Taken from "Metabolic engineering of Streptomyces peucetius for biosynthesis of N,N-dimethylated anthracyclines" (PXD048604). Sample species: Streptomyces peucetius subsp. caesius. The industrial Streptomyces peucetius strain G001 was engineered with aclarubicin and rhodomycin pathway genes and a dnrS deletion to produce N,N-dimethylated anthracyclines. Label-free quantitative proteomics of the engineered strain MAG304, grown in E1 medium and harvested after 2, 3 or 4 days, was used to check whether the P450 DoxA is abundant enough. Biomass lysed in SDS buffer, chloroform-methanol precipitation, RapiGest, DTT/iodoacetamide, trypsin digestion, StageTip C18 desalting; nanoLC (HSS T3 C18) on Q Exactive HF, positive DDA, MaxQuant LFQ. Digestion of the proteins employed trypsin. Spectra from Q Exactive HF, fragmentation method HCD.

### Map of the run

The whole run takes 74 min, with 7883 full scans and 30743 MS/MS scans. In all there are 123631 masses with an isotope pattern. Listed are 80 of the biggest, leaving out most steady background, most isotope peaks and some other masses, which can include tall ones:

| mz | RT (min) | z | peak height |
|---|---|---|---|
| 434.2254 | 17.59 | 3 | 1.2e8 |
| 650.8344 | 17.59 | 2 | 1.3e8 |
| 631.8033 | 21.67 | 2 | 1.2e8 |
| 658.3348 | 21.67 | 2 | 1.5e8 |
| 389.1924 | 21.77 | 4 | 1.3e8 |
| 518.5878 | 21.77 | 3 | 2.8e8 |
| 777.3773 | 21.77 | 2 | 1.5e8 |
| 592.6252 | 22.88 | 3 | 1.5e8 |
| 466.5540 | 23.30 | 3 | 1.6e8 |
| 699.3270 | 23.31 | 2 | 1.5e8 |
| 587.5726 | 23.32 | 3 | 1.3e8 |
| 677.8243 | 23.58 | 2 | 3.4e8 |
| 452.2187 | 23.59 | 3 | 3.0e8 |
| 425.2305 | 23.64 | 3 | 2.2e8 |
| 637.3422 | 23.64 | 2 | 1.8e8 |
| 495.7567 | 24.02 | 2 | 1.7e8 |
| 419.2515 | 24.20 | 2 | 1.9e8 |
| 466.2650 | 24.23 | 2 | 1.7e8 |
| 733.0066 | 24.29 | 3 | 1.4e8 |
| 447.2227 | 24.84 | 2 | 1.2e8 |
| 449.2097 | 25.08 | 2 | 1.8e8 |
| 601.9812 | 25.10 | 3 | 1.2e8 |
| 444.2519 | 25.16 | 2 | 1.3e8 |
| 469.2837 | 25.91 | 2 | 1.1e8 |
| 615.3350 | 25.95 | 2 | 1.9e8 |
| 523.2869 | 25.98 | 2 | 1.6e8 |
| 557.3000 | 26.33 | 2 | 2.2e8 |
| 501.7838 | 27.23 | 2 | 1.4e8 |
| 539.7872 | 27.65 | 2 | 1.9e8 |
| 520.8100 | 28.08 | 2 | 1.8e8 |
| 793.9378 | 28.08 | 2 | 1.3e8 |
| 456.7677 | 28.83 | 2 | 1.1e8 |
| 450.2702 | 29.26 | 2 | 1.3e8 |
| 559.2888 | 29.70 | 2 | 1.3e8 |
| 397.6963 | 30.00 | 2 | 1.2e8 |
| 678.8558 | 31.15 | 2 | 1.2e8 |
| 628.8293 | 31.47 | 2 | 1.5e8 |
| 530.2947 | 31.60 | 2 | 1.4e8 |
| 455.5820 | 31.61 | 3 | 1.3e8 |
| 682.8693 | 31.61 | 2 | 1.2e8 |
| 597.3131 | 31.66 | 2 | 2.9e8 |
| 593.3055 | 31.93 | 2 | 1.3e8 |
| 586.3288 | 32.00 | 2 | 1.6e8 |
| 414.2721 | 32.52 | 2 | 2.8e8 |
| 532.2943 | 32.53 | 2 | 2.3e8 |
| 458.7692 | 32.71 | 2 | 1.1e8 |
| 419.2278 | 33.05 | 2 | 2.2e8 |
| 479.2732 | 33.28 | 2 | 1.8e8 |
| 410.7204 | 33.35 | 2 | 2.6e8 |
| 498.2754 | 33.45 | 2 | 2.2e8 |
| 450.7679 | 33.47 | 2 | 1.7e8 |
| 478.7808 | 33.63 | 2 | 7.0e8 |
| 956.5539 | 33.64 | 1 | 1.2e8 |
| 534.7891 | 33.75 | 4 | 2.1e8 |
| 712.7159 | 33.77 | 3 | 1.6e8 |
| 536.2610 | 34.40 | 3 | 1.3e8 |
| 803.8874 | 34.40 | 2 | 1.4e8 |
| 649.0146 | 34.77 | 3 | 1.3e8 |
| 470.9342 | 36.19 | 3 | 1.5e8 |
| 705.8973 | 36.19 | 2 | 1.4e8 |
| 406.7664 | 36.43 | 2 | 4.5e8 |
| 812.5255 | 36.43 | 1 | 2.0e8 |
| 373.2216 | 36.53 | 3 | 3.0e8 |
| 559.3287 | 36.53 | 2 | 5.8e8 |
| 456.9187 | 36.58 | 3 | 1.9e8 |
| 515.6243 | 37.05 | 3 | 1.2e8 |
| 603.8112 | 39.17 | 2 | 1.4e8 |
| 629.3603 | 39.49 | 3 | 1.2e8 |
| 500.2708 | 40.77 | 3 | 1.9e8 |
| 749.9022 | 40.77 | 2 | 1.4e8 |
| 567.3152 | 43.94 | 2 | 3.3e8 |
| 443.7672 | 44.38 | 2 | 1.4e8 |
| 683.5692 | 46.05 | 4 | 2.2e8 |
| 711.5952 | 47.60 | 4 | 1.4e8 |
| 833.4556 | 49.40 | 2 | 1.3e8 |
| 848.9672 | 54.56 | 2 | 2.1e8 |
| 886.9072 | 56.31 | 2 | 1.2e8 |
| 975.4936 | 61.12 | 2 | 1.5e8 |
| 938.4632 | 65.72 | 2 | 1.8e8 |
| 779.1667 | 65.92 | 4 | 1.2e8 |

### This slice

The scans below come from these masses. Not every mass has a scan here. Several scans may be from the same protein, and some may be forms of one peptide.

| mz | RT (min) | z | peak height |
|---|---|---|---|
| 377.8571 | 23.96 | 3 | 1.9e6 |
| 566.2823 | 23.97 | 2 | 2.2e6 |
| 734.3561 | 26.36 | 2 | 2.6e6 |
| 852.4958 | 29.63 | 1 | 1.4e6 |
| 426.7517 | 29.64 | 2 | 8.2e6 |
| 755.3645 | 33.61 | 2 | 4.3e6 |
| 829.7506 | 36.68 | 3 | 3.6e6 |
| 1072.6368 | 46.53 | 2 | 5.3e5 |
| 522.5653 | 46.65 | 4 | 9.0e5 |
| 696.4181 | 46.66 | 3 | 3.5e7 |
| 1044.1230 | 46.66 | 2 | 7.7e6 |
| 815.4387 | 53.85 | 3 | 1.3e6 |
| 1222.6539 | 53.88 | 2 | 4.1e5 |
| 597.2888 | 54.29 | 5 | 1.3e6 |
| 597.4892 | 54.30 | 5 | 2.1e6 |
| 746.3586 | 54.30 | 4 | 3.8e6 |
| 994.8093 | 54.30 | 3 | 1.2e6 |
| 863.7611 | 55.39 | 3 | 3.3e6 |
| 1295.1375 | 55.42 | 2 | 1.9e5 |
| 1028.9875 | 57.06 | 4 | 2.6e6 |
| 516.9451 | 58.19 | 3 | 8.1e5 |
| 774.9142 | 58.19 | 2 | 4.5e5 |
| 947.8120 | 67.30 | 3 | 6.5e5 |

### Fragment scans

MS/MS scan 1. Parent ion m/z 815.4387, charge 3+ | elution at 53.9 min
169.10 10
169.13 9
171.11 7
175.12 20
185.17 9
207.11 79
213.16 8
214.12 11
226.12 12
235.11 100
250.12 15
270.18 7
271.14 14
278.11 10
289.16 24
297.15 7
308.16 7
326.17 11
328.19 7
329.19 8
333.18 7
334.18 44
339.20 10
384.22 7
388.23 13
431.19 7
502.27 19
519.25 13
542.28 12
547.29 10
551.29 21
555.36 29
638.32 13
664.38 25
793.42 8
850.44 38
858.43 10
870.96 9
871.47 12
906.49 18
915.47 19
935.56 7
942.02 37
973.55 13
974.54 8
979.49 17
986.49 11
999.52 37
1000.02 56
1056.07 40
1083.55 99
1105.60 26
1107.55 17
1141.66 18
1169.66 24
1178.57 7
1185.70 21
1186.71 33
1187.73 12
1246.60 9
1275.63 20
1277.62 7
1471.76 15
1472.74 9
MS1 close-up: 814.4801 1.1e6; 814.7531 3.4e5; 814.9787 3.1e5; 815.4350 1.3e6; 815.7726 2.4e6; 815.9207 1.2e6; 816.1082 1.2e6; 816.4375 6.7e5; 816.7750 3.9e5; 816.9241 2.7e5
Candidate sequences:
- AYVLDAALRPVPAGAEGELYVGGR - 99%
Marked peaks:
y1	175.12
y3	289.16
y4	388.23
y5	551.29
y6	664.38
y7	793.42
y8	850.44
y9	979.49
y11	1107.55
y12	1178.57
y13	1275.63
y13^2+	638.32
y15	1471.76
y17^2+	870.96
y18^2+	906.49
y19^2+	942.02
y20^2+	999.52
y21^2+	1056.07
y22^2+	1105.60
b2	235.11
b3	334.18
b9	973.55
b11	1169.66
a2	207.11
int. PA	169.10
int. VL-CO	185.17
int. VL	213.16
int. VGG	214.12
int. PAG	226.12
int. PAGA	297.15
int. VLD	328.19
y17^2+ iso1	871.47
y20^2+ iso1	1000.02

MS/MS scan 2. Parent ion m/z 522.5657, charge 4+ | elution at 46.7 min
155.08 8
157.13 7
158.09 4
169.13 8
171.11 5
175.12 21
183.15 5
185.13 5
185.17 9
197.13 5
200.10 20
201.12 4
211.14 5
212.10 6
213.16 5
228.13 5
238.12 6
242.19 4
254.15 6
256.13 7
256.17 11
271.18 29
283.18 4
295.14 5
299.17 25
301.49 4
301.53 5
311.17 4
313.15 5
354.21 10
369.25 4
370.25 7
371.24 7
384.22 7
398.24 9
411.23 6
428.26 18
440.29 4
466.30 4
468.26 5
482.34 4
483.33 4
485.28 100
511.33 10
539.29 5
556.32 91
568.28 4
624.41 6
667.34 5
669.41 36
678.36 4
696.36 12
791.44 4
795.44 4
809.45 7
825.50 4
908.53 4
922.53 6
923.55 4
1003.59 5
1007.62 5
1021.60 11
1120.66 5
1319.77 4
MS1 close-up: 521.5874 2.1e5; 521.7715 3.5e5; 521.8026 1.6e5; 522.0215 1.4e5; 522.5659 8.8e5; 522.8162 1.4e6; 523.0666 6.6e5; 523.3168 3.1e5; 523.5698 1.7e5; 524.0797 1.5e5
Candidate sequences:
- AAGVVLLKPASPGTGVIAGGPVR - 99%
Marked peaks:
y1	175.12
y3	371.24
y4	428.26
y5	485.28
y6	556.32
y7	669.41
y9	825.50
b3	200.10
b4	299.17
b5	398.24
b6	511.33
b7	624.41
b11	1007.62
b15	1319.77
y1-NH3	158.09
y3-NH3	354.21
y4-NH3	411.23
y5-NH3	468.26
y6-NH3	539.29
y10-H2O	908.53
a4	271.18
a5	370.25
a6	483.33
int. PG	155.08
int. IA-CO	157.13
int. PV-CO	169.13
int. IA	185.13
int. VL-CO	185.17
int. PV	197.13
int. GGP	212.10
int. VL	213.16
int. AGV	228.13
int. PAS-H2O	238.12
int. LK	242.19
int. GPV	254.15
int. PAS	256.13
int. GVV	256.17
int. GGPV	311.17
int. ASPG	313.15
int. GVVL	369.25
int. KPAS	384.22

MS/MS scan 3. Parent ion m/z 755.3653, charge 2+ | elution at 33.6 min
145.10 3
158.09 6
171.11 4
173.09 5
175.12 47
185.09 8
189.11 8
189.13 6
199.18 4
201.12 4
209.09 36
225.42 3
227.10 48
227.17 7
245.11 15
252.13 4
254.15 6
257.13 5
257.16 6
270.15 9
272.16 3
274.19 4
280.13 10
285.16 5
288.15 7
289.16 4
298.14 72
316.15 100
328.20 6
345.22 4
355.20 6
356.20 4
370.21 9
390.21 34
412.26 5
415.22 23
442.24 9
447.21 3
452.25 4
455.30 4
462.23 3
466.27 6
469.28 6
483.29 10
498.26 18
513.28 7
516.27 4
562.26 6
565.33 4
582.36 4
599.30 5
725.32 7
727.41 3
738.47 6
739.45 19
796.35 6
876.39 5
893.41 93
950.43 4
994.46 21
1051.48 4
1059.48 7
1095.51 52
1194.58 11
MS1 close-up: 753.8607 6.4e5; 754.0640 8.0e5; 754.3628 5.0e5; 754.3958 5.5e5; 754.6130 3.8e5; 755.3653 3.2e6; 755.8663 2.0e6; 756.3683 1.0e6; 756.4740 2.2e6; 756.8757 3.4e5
Candidate sequences:
- [Acetyl]-TTAVTTPAYGDTGGR - 99%
Marked peaks:
y1	175.12
y3	289.16
y4	390.21
y6	562.26
y7	725.32
y8	796.35
y9	893.41
y9^2+	447.21
y10	994.46
y11	1095.51
y12	1194.58
b2	245.11
b3	316.15
b4	415.22
b5	516.27
y1-NH3	158.09
y9-NH3	876.39
b2-H2O	227.10
b3-H2O	298.14
b5-H2O	498.26
b6-H2O	599.30
a3	288.15
int. TA-CO	145.10
int. AV	171.11
int. TA	173.09
int. VT	201.12
int. TPA-H2O	252.13
int. TAV-H2O	254.15
int. TPA	270.15
int. TAV	272.16

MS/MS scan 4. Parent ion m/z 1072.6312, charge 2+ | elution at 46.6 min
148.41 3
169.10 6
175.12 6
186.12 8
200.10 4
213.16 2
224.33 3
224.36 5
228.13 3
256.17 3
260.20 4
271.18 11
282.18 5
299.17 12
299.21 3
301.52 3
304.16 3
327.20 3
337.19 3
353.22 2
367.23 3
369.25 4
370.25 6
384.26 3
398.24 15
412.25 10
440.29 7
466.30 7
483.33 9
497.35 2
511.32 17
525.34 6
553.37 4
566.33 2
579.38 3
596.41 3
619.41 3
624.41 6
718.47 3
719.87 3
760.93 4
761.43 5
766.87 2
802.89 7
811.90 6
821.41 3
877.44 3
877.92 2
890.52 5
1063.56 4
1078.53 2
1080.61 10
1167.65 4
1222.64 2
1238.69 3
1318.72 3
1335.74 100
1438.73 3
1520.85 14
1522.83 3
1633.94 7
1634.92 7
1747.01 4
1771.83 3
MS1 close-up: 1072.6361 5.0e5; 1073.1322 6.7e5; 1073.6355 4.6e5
Candidate sequences:
- AAGVVLLK[Carbamidomethyl]PASPGTGVIAGGPVR - 40%
Marked peaks:
y1	175.12
y12	1080.61
y13	1167.65
y14	1238.69
y15	1335.74
y16	1520.85
y16^2+	760.93
y17	1633.94
y18	1747.01
b3	200.10
b4	299.17
b5	398.24
b6	511.32
b7	624.41
y15-NH3	1318.72
a4	271.18
a5	370.25
a6	483.33
a7	596.41
int. PA	169.10
int. VL	213.16
int. AGV	228.13
int. GVV	256.17
int. LK[Carbamidomethyl]	299.21
int. AGVV	327.20
int. GVVL	369.25
y16^2+ iso1	761.43

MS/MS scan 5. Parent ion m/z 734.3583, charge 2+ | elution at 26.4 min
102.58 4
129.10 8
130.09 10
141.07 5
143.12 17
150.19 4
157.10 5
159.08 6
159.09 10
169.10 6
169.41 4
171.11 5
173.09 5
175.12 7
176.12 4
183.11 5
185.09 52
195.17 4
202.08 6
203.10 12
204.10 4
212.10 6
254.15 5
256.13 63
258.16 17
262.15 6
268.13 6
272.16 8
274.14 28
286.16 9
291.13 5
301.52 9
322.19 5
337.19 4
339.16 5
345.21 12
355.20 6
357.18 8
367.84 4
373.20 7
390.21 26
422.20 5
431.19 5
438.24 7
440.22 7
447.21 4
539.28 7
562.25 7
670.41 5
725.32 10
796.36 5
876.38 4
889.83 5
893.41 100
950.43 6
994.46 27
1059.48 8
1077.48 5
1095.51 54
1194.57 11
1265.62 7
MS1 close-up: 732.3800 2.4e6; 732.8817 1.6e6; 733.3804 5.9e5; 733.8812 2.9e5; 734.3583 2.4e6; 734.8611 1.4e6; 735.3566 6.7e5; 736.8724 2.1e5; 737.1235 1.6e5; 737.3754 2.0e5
Relative to scan 3, this peptide measures about 42.01 Da lighter. Recurring here: scan 3's y6, y7, y8, y9, y9^2+, y10, y11 and y12. Moved by the same mass: scan 3's b2 to 203.10, b3 to 274.14.
Candidate sequences:
- TTAVTTPAYGDTGGR - 99%
Marked peaks:
y1	175.12
y4	390.21
y6	562.25
y7	725.32
y8	796.36
y9	893.41
y9^2+	447.21
y10	994.46
y11	1095.51
y12	1194.57
y13	1265.62
b2	203.10
b3	274.14
y9-NH3	876.38
y11-H2O	1077.48
b2-H2O	185.09
b3-H2O	256.13
b4-H2O	355.20
int. TG-H2O	141.07
int. AV-CO	143.12
int. TG	159.08
int. PA	169.10
int. AV	171.11
int. TA	173.09
int. TAV-H2O	254.15
int. TAV	272.16

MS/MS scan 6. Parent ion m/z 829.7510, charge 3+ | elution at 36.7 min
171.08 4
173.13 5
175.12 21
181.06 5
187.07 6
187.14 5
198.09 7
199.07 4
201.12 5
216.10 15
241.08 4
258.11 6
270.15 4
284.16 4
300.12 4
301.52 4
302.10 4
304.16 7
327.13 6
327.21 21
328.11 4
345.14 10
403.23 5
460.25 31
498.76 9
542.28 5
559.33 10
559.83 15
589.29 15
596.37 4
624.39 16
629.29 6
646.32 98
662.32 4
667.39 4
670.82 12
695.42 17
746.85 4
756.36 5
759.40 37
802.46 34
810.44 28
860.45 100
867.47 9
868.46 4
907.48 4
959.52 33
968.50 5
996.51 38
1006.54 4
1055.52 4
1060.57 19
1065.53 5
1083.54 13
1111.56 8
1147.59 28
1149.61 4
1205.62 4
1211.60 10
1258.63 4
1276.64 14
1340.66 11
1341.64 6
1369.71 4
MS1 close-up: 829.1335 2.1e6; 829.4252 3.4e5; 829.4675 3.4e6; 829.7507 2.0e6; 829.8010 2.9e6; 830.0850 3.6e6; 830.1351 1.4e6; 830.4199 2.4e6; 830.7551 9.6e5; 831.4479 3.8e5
Candidate sequences: none found

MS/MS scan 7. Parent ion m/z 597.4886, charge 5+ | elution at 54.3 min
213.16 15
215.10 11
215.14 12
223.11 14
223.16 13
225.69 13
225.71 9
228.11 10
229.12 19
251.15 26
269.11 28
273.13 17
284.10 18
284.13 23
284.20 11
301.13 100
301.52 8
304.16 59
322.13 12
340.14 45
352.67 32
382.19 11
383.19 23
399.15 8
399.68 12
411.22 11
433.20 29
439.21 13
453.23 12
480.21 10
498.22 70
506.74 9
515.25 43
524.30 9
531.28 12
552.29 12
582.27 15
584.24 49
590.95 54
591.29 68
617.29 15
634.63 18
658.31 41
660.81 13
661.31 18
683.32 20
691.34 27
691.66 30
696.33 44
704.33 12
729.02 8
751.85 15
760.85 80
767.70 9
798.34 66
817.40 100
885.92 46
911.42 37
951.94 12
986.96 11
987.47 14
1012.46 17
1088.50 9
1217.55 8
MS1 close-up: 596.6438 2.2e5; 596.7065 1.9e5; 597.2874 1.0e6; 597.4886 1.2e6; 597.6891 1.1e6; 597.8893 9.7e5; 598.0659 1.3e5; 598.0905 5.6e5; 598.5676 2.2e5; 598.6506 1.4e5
Candidate sequences:
- YHPGEVDLVAMHLEASGFPIDRDEER picked at isotope +1 - 99%
Marked peaks:
y2	304.16
y3	433.20
y5	704.33
y5^2+	352.67
y8^2+	515.25
y10^2+	617.29
y11^2+	660.81
y12^2+	696.33
y13^2+	760.85
y14^2+	817.40
y15^2+	885.92
y15^3+	590.95
y16^3+	634.63
y17^2+	986.96
y17^3+	658.31
y18^3+	691.34
y19^3+	729.02
b2	301.13
b5	584.24
b6	683.32
b7	798.34
b7^2+	399.68
b8	911.42
y8-NH3	1012.46
y8-NH3^2+	506.74
y13-H2O^2+	751.85
a2	273.13
int. LV	213.16
int. VD	215.10
int. HL-CO	223.16
int. EV	229.12
int. HL	251.15
int. MH	269.11
int. PGE	284.13
int. LVA	284.20
int. AMH	340.14
int. MHL	382.19
int. PGEV	383.19
int. VAMH	439.21
int. AMHL	453.23
int. PGEVD	498.22
y15^3+ iso1	591.29
y11^2+ iso1	661.31
y17^2+ iso1	987.47

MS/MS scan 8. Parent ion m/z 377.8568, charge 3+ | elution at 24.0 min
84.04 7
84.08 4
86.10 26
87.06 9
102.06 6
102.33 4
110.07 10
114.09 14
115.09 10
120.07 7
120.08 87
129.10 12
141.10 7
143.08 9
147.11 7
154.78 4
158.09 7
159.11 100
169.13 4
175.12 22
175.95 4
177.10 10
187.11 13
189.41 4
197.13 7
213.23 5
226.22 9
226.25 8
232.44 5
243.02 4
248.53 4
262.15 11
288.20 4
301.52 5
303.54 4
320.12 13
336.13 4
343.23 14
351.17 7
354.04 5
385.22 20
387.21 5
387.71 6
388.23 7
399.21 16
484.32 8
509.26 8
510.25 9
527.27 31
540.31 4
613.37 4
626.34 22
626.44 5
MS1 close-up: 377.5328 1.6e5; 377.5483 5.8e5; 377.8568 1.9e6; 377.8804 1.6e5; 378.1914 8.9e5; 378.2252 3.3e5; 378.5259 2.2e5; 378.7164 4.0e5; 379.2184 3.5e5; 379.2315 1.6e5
Candidate sequences:
- SVDGFVQHSR - 99%
Marked peaks:
y1	175.12
y2	262.15
y3	399.21
y4	527.27
y5	626.34
y6^2+	387.21
b2	187.11
y1-NH3	158.09
y4-H2O	509.26
y4-NH3	510.25
a2	159.11
int. DGF	320.12
immonium Q-NH3	84.04
immonium H	110.07
immonium F	120.08

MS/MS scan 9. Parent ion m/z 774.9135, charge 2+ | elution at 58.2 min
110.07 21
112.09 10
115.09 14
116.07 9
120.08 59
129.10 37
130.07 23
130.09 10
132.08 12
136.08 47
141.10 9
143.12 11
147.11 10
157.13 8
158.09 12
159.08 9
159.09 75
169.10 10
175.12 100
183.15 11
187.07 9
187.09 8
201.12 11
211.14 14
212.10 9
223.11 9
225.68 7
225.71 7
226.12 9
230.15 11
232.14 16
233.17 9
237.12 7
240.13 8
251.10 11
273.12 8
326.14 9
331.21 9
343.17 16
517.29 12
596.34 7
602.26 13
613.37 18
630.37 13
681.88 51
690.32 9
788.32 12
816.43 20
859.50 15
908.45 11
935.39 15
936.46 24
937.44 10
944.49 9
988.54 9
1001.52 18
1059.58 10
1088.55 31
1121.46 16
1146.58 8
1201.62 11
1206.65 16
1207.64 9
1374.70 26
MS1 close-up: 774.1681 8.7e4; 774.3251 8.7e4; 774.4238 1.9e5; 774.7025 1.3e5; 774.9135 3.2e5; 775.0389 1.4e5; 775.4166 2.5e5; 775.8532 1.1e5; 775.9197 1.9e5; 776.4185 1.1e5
Candidate sequences:
- ADRFAEFVPLLDR - 99%
Marked peaks:
y1	175.12
y5	613.37
y7	859.50
y8	988.54
y9	1059.58
y10	1206.65
y11^2+	681.88
b2	187.07
b3	343.17
b6	690.32
b8	936.46
b10	1146.58
b12	1374.70
y1-NH3	158.09
y2-NH3	273.12
y5-NH3	596.34
b3-NH3	326.14
a2	159.08
immonium R-NH3	112.09
immonium F	120.08

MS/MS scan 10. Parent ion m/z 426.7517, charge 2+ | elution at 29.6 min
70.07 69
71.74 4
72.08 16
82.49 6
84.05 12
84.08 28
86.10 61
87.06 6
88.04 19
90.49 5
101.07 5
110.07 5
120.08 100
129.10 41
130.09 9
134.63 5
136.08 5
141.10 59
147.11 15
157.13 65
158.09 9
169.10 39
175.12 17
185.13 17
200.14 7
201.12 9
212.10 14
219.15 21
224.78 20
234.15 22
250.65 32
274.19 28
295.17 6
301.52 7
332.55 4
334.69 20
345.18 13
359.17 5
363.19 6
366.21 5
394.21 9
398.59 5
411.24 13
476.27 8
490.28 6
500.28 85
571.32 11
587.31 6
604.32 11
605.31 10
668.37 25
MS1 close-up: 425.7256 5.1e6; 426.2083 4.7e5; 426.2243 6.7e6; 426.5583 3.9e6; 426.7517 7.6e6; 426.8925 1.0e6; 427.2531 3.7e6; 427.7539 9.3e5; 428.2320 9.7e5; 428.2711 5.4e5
Candidate sequences:
- ALPAPEVR - 98%
Marked peaks:
y1	175.12
y2	274.19
y4	500.28
y4^2+	250.65
y5	571.32
y6	668.37
y6^2+	334.69
b2	185.13
y1-NH3	158.09
a2	157.13
int. PA-CO	141.10
int. PA	169.10
immonium P	70.07
immonium V	72.08
immonium E-H2O	84.05
immonium L/I	86.10

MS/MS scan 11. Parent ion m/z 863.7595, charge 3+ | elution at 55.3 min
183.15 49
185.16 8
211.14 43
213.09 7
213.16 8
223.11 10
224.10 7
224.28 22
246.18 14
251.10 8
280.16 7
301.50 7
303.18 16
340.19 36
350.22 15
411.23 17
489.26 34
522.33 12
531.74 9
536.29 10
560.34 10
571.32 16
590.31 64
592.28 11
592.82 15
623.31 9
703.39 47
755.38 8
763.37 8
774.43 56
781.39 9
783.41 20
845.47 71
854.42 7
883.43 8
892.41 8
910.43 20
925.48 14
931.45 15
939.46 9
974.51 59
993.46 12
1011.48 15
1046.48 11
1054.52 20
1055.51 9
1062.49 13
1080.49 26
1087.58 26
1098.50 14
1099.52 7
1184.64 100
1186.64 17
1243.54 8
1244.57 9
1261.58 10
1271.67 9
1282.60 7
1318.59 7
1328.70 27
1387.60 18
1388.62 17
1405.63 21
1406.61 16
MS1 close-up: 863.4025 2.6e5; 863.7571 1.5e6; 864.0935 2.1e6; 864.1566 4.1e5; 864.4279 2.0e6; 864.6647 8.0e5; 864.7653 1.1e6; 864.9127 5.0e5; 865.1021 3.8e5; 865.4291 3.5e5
Candidate sequences:
- LVHGESGTETSYGSPLEAALTWQR - 99%
Marked peaks:
y2	303.18
y3	489.26
y4	590.31
y5	703.39
y6	774.43
y7	845.47
y8	974.51
y9	1087.58
y10	1184.64
y10^2+	592.82
y11	1271.67
y12	1328.70
b2	213.16
b3	350.22
b5	536.29
b6	623.31
b8	781.39
b9	910.43
b10	1011.48
b11	1098.50
b12	1261.58
b13	1318.59
b14	1405.63
b8-H2O	763.37
b9-H2O	892.41
b10-H2O	993.46
b11-H2O	1080.49
b14-H2O	1387.60
a2	185.16
int. PL-CO	183.15
int. PL	211.14
int. SY-CO	223.11
int. SY	251.10
int. PLE	340.19
int. PLEA	411.23

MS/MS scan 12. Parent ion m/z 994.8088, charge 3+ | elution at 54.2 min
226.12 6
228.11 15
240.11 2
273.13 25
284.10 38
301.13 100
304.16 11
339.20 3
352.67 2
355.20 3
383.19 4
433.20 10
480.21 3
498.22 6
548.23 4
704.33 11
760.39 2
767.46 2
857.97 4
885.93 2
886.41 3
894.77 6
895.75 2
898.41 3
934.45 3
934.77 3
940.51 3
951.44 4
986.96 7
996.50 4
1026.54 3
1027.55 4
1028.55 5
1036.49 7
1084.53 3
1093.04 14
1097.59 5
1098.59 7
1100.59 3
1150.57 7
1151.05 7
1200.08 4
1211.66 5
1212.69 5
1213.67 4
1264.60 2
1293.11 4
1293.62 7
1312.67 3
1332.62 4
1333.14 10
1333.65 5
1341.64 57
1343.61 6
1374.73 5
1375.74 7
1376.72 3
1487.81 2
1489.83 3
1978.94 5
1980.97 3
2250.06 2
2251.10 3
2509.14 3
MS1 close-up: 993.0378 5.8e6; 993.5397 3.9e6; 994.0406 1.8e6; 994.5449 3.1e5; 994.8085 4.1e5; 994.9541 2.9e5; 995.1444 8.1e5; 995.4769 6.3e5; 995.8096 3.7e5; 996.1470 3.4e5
Candidate sequences:
- YHPGEVDLVAMHLEASGFPIDRDEER - 99%
Marked peaks:
y2	304.16
y3	433.20
y4	548.23
y5	704.33
y5^2+	352.67
y15^2+	885.93
y16^2+	951.44
y17^2+	986.96
y18^2+	1036.49
y19^2+	1093.04
y20^2+	1150.57
y21^2+	1200.08
y22^2+	1264.60
y23^2+	1293.11
y24^2+	1341.64
b2	301.13
y19-NH3^2+	1084.53
y24-H2O^2+	1332.62
y24-NH3^2+	1333.14
a2	273.13
int. PGEV	383.19
int. PGEVD	498.22
y23^2+ iso1	1293.62

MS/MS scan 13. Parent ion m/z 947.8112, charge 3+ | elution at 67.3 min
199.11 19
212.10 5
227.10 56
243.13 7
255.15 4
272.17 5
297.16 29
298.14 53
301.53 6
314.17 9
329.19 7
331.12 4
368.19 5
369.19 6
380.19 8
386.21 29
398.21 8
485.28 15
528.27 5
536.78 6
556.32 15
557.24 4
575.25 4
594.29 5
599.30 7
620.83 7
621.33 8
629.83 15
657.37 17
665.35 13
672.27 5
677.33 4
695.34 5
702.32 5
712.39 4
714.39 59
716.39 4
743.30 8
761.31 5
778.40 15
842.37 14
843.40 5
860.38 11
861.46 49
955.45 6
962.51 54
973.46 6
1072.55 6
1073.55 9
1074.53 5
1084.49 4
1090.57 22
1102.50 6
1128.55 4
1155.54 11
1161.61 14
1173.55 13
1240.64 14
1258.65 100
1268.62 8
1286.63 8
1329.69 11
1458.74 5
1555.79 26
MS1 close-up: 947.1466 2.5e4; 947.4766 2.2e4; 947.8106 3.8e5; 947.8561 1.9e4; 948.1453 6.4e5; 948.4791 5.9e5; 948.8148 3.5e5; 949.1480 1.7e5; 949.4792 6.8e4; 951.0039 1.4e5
Candidate sequences:
- GTGDMLDAVLEALPEAPAQTFGTAVGGPR - 99%
Marked peaks:
y2	272.17
y3	329.19
y4	386.21
y5	485.28
y6	556.32
y7	657.37
y8	714.39
y9	861.46
y10	962.51
y11	1090.57
y12	1161.61
y13	1258.65
y13^2+	629.83
y14	1329.69
y14^2+	665.35
y15	1458.74
y16	1555.79
y16^2+	778.40
b4	331.12
b6	575.25
b8	761.31
b9	860.38
b10	973.46
b11	1102.50
b12	1173.55
b13	1286.63
y2-NH3	255.15
y4-NH3	369.19
y11-H2O	1072.55
y11-NH3	1073.55
y11-H2O^2+	536.78
y13-H2O	1240.64
y13-H2O^2+	620.83
y13-NH3^2+	621.33
b6-H2O	557.24
b7-H2O	672.27
b8-H2O	743.30
b9-H2O	842.37
b10-H2O	955.45
b11-H2O	1084.49
b12-H2O	1155.54
b13-H2O	1268.62
int. PE-CO	199.11
int. GGP	212.10
int. PE	227.10
int. LE	243.13
int. PAQ	297.16
int. PEA	298.14
int. LEA	314.17
int. APAQ	368.19
int. PAQT	398.21
int. PEAPAQ	594.29

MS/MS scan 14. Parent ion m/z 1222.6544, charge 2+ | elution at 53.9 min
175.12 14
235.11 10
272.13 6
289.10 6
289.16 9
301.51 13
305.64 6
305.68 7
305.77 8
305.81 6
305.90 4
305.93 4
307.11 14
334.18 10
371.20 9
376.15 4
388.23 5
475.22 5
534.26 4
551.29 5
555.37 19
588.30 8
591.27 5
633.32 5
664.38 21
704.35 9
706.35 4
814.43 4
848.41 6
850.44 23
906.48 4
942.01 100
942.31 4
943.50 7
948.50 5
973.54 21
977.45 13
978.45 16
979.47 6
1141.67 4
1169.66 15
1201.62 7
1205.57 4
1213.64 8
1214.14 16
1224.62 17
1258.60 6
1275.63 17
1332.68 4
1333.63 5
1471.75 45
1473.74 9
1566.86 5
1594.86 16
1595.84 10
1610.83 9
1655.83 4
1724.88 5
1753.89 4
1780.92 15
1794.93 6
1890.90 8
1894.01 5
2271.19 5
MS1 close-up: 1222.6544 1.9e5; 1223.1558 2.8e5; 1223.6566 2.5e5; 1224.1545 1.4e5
The same neutral mass as scan 1, at another charge and at about the same time. Shared peaks include scan 1's y5, y6, y8, y9, y13, y15, y18^2+ and y19^2+.
Candidate sequences:
- AYVLDAALRPVPAGAEGELYVGGR - 99%
Marked peaks:
y1	175.12
y3	289.16
y4	388.23
y5	551.29
y6	664.38
y8	850.44
y9	979.47
y13	1275.63
y15	1471.75
y16^2+	814.43
y18^2+	906.48
y19^2+	942.01
b2	235.11
b3	334.18
b6	633.32
b7	704.35
b9	973.54
b11	1169.66
b16	1594.86
b18	1780.92
b19	1894.01
y3-NH3	272.13
y4-NH3	371.20
y5-NH3	534.26
y13-NH3	1258.60
y16-NH3	1610.83
y18-NH3	1794.93
a11	1141.67
a16	1566.86
precursor-H2O^2+	1213.64
precursor-NH3^2+	1214.14

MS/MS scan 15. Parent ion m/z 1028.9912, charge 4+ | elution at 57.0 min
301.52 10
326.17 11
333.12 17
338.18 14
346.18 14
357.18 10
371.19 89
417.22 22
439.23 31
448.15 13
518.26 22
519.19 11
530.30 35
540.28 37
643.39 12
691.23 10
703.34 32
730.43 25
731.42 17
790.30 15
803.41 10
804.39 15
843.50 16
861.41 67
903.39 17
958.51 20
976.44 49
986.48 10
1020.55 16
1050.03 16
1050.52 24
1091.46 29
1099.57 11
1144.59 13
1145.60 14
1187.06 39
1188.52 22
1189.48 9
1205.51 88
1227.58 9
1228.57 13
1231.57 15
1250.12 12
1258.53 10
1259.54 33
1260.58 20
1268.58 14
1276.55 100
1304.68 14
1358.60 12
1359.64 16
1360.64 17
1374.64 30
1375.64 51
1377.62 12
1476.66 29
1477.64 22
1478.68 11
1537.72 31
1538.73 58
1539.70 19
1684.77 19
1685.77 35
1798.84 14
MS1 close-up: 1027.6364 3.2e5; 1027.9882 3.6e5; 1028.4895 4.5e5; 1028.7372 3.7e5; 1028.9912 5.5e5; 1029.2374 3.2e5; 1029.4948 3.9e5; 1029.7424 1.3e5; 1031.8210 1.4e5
Candidate sequences: no reliable match

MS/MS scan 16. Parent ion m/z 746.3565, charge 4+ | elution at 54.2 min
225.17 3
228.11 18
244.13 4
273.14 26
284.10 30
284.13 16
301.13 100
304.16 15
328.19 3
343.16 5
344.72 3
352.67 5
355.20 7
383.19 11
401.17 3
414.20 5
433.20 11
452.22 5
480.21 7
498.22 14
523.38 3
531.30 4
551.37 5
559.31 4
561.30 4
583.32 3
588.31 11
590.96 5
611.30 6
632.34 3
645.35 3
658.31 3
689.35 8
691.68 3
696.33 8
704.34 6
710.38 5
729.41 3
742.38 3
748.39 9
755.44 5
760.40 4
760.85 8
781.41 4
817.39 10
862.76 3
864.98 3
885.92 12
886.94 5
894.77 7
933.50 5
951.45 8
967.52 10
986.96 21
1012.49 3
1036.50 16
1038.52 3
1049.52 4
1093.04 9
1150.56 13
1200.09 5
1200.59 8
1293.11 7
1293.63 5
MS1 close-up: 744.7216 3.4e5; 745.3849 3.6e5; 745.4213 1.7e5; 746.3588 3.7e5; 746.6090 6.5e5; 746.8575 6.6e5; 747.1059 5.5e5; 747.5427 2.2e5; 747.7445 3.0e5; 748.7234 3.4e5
Same neutral mass as scan 12, at another charge and at about the same time. Shared peaks include scan 12's y15^2+, y16^2+, y17^2+, y18^2+, y19^2+, y20^2+, y21^2+ and y23^2+.
Candidate sequences:
- YHPGEVDLVAMHLEASGFPIDRDEER - 99%
Marked peaks:
y2	304.16
y3	433.20
y5	704.34
y5^2+	352.67
y12^2+	696.33
y13^2+	760.85
y14^2+	817.39
y15^2+	885.92
y15^3+	590.96
y16^2+	951.45
y17^2+	986.96
y17^3+	658.31
y18^2+	1036.50
y19^2+	1093.04
y20^2+	1150.56
y21^2+	1200.09
y23^2+	1293.11
y24^3+	894.77
b2	301.13
y6-H2O^2+	401.17
y8-NH3	1012.49
a2	273.14
int. VDL	328.19
int. PGEV	383.19
int. PGEVD	498.22
int. PGEVDL	611.30
y21^2+ iso1	1200.59

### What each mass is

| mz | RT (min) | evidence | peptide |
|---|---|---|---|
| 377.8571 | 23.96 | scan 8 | SVDGFVQHSR |
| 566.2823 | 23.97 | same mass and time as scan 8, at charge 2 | SVDGFVQHSR |
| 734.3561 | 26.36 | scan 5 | TTAVTTPAYGDTGGR |
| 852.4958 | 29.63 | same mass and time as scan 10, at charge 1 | ALPAPEVR |
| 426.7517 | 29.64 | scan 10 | ALPAPEVR |
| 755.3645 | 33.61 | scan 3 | [Acetyl]-TTAVTTPAYGDTGGR |
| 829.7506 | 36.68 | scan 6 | unknown |
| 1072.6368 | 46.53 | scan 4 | AAGVVLLK[Carbamidomethyl]PASPGTGVIAGGPVR (only a guess) |
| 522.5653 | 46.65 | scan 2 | AAGVVLLKPASPGTGVIAGGPVR |
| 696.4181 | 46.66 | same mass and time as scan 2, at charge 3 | AAGVVLLKPASPGTGVIAGGPVR |
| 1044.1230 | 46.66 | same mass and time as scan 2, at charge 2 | AAGVVLLKPASPGTGVIAGGPVR |
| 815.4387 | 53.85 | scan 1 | AYVLDAALRPVPAGAEGELYVGGR |
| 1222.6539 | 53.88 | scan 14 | AYVLDAALRPVPAGAEGELYVGGR |
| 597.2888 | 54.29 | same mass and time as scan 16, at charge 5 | YHPGEVDLVAMHLEASGFPIDRDEER |
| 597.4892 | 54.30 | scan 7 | YHPGEVDLVAMHLEASGFPIDRDEER picked at isotope +1 |
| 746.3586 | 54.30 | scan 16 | YHPGEVDLVAMHLEASGFPIDRDEER |
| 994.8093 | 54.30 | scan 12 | YHPGEVDLVAMHLEASGFPIDRDEER |
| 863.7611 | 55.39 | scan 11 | LVHGESGTETSYGSPLEAALTWQR |
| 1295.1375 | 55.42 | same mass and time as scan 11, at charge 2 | LVHGESGTETSYGSPLEAALTWQR |
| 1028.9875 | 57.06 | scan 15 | unknown |
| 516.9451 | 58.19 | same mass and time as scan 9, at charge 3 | ADRFAEFVPLLDR |
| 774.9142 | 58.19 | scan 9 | ADRFAEFVPLLDR |
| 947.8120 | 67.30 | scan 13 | GTGDMLDAVLEALPEAPAQTFGTAVGGPR |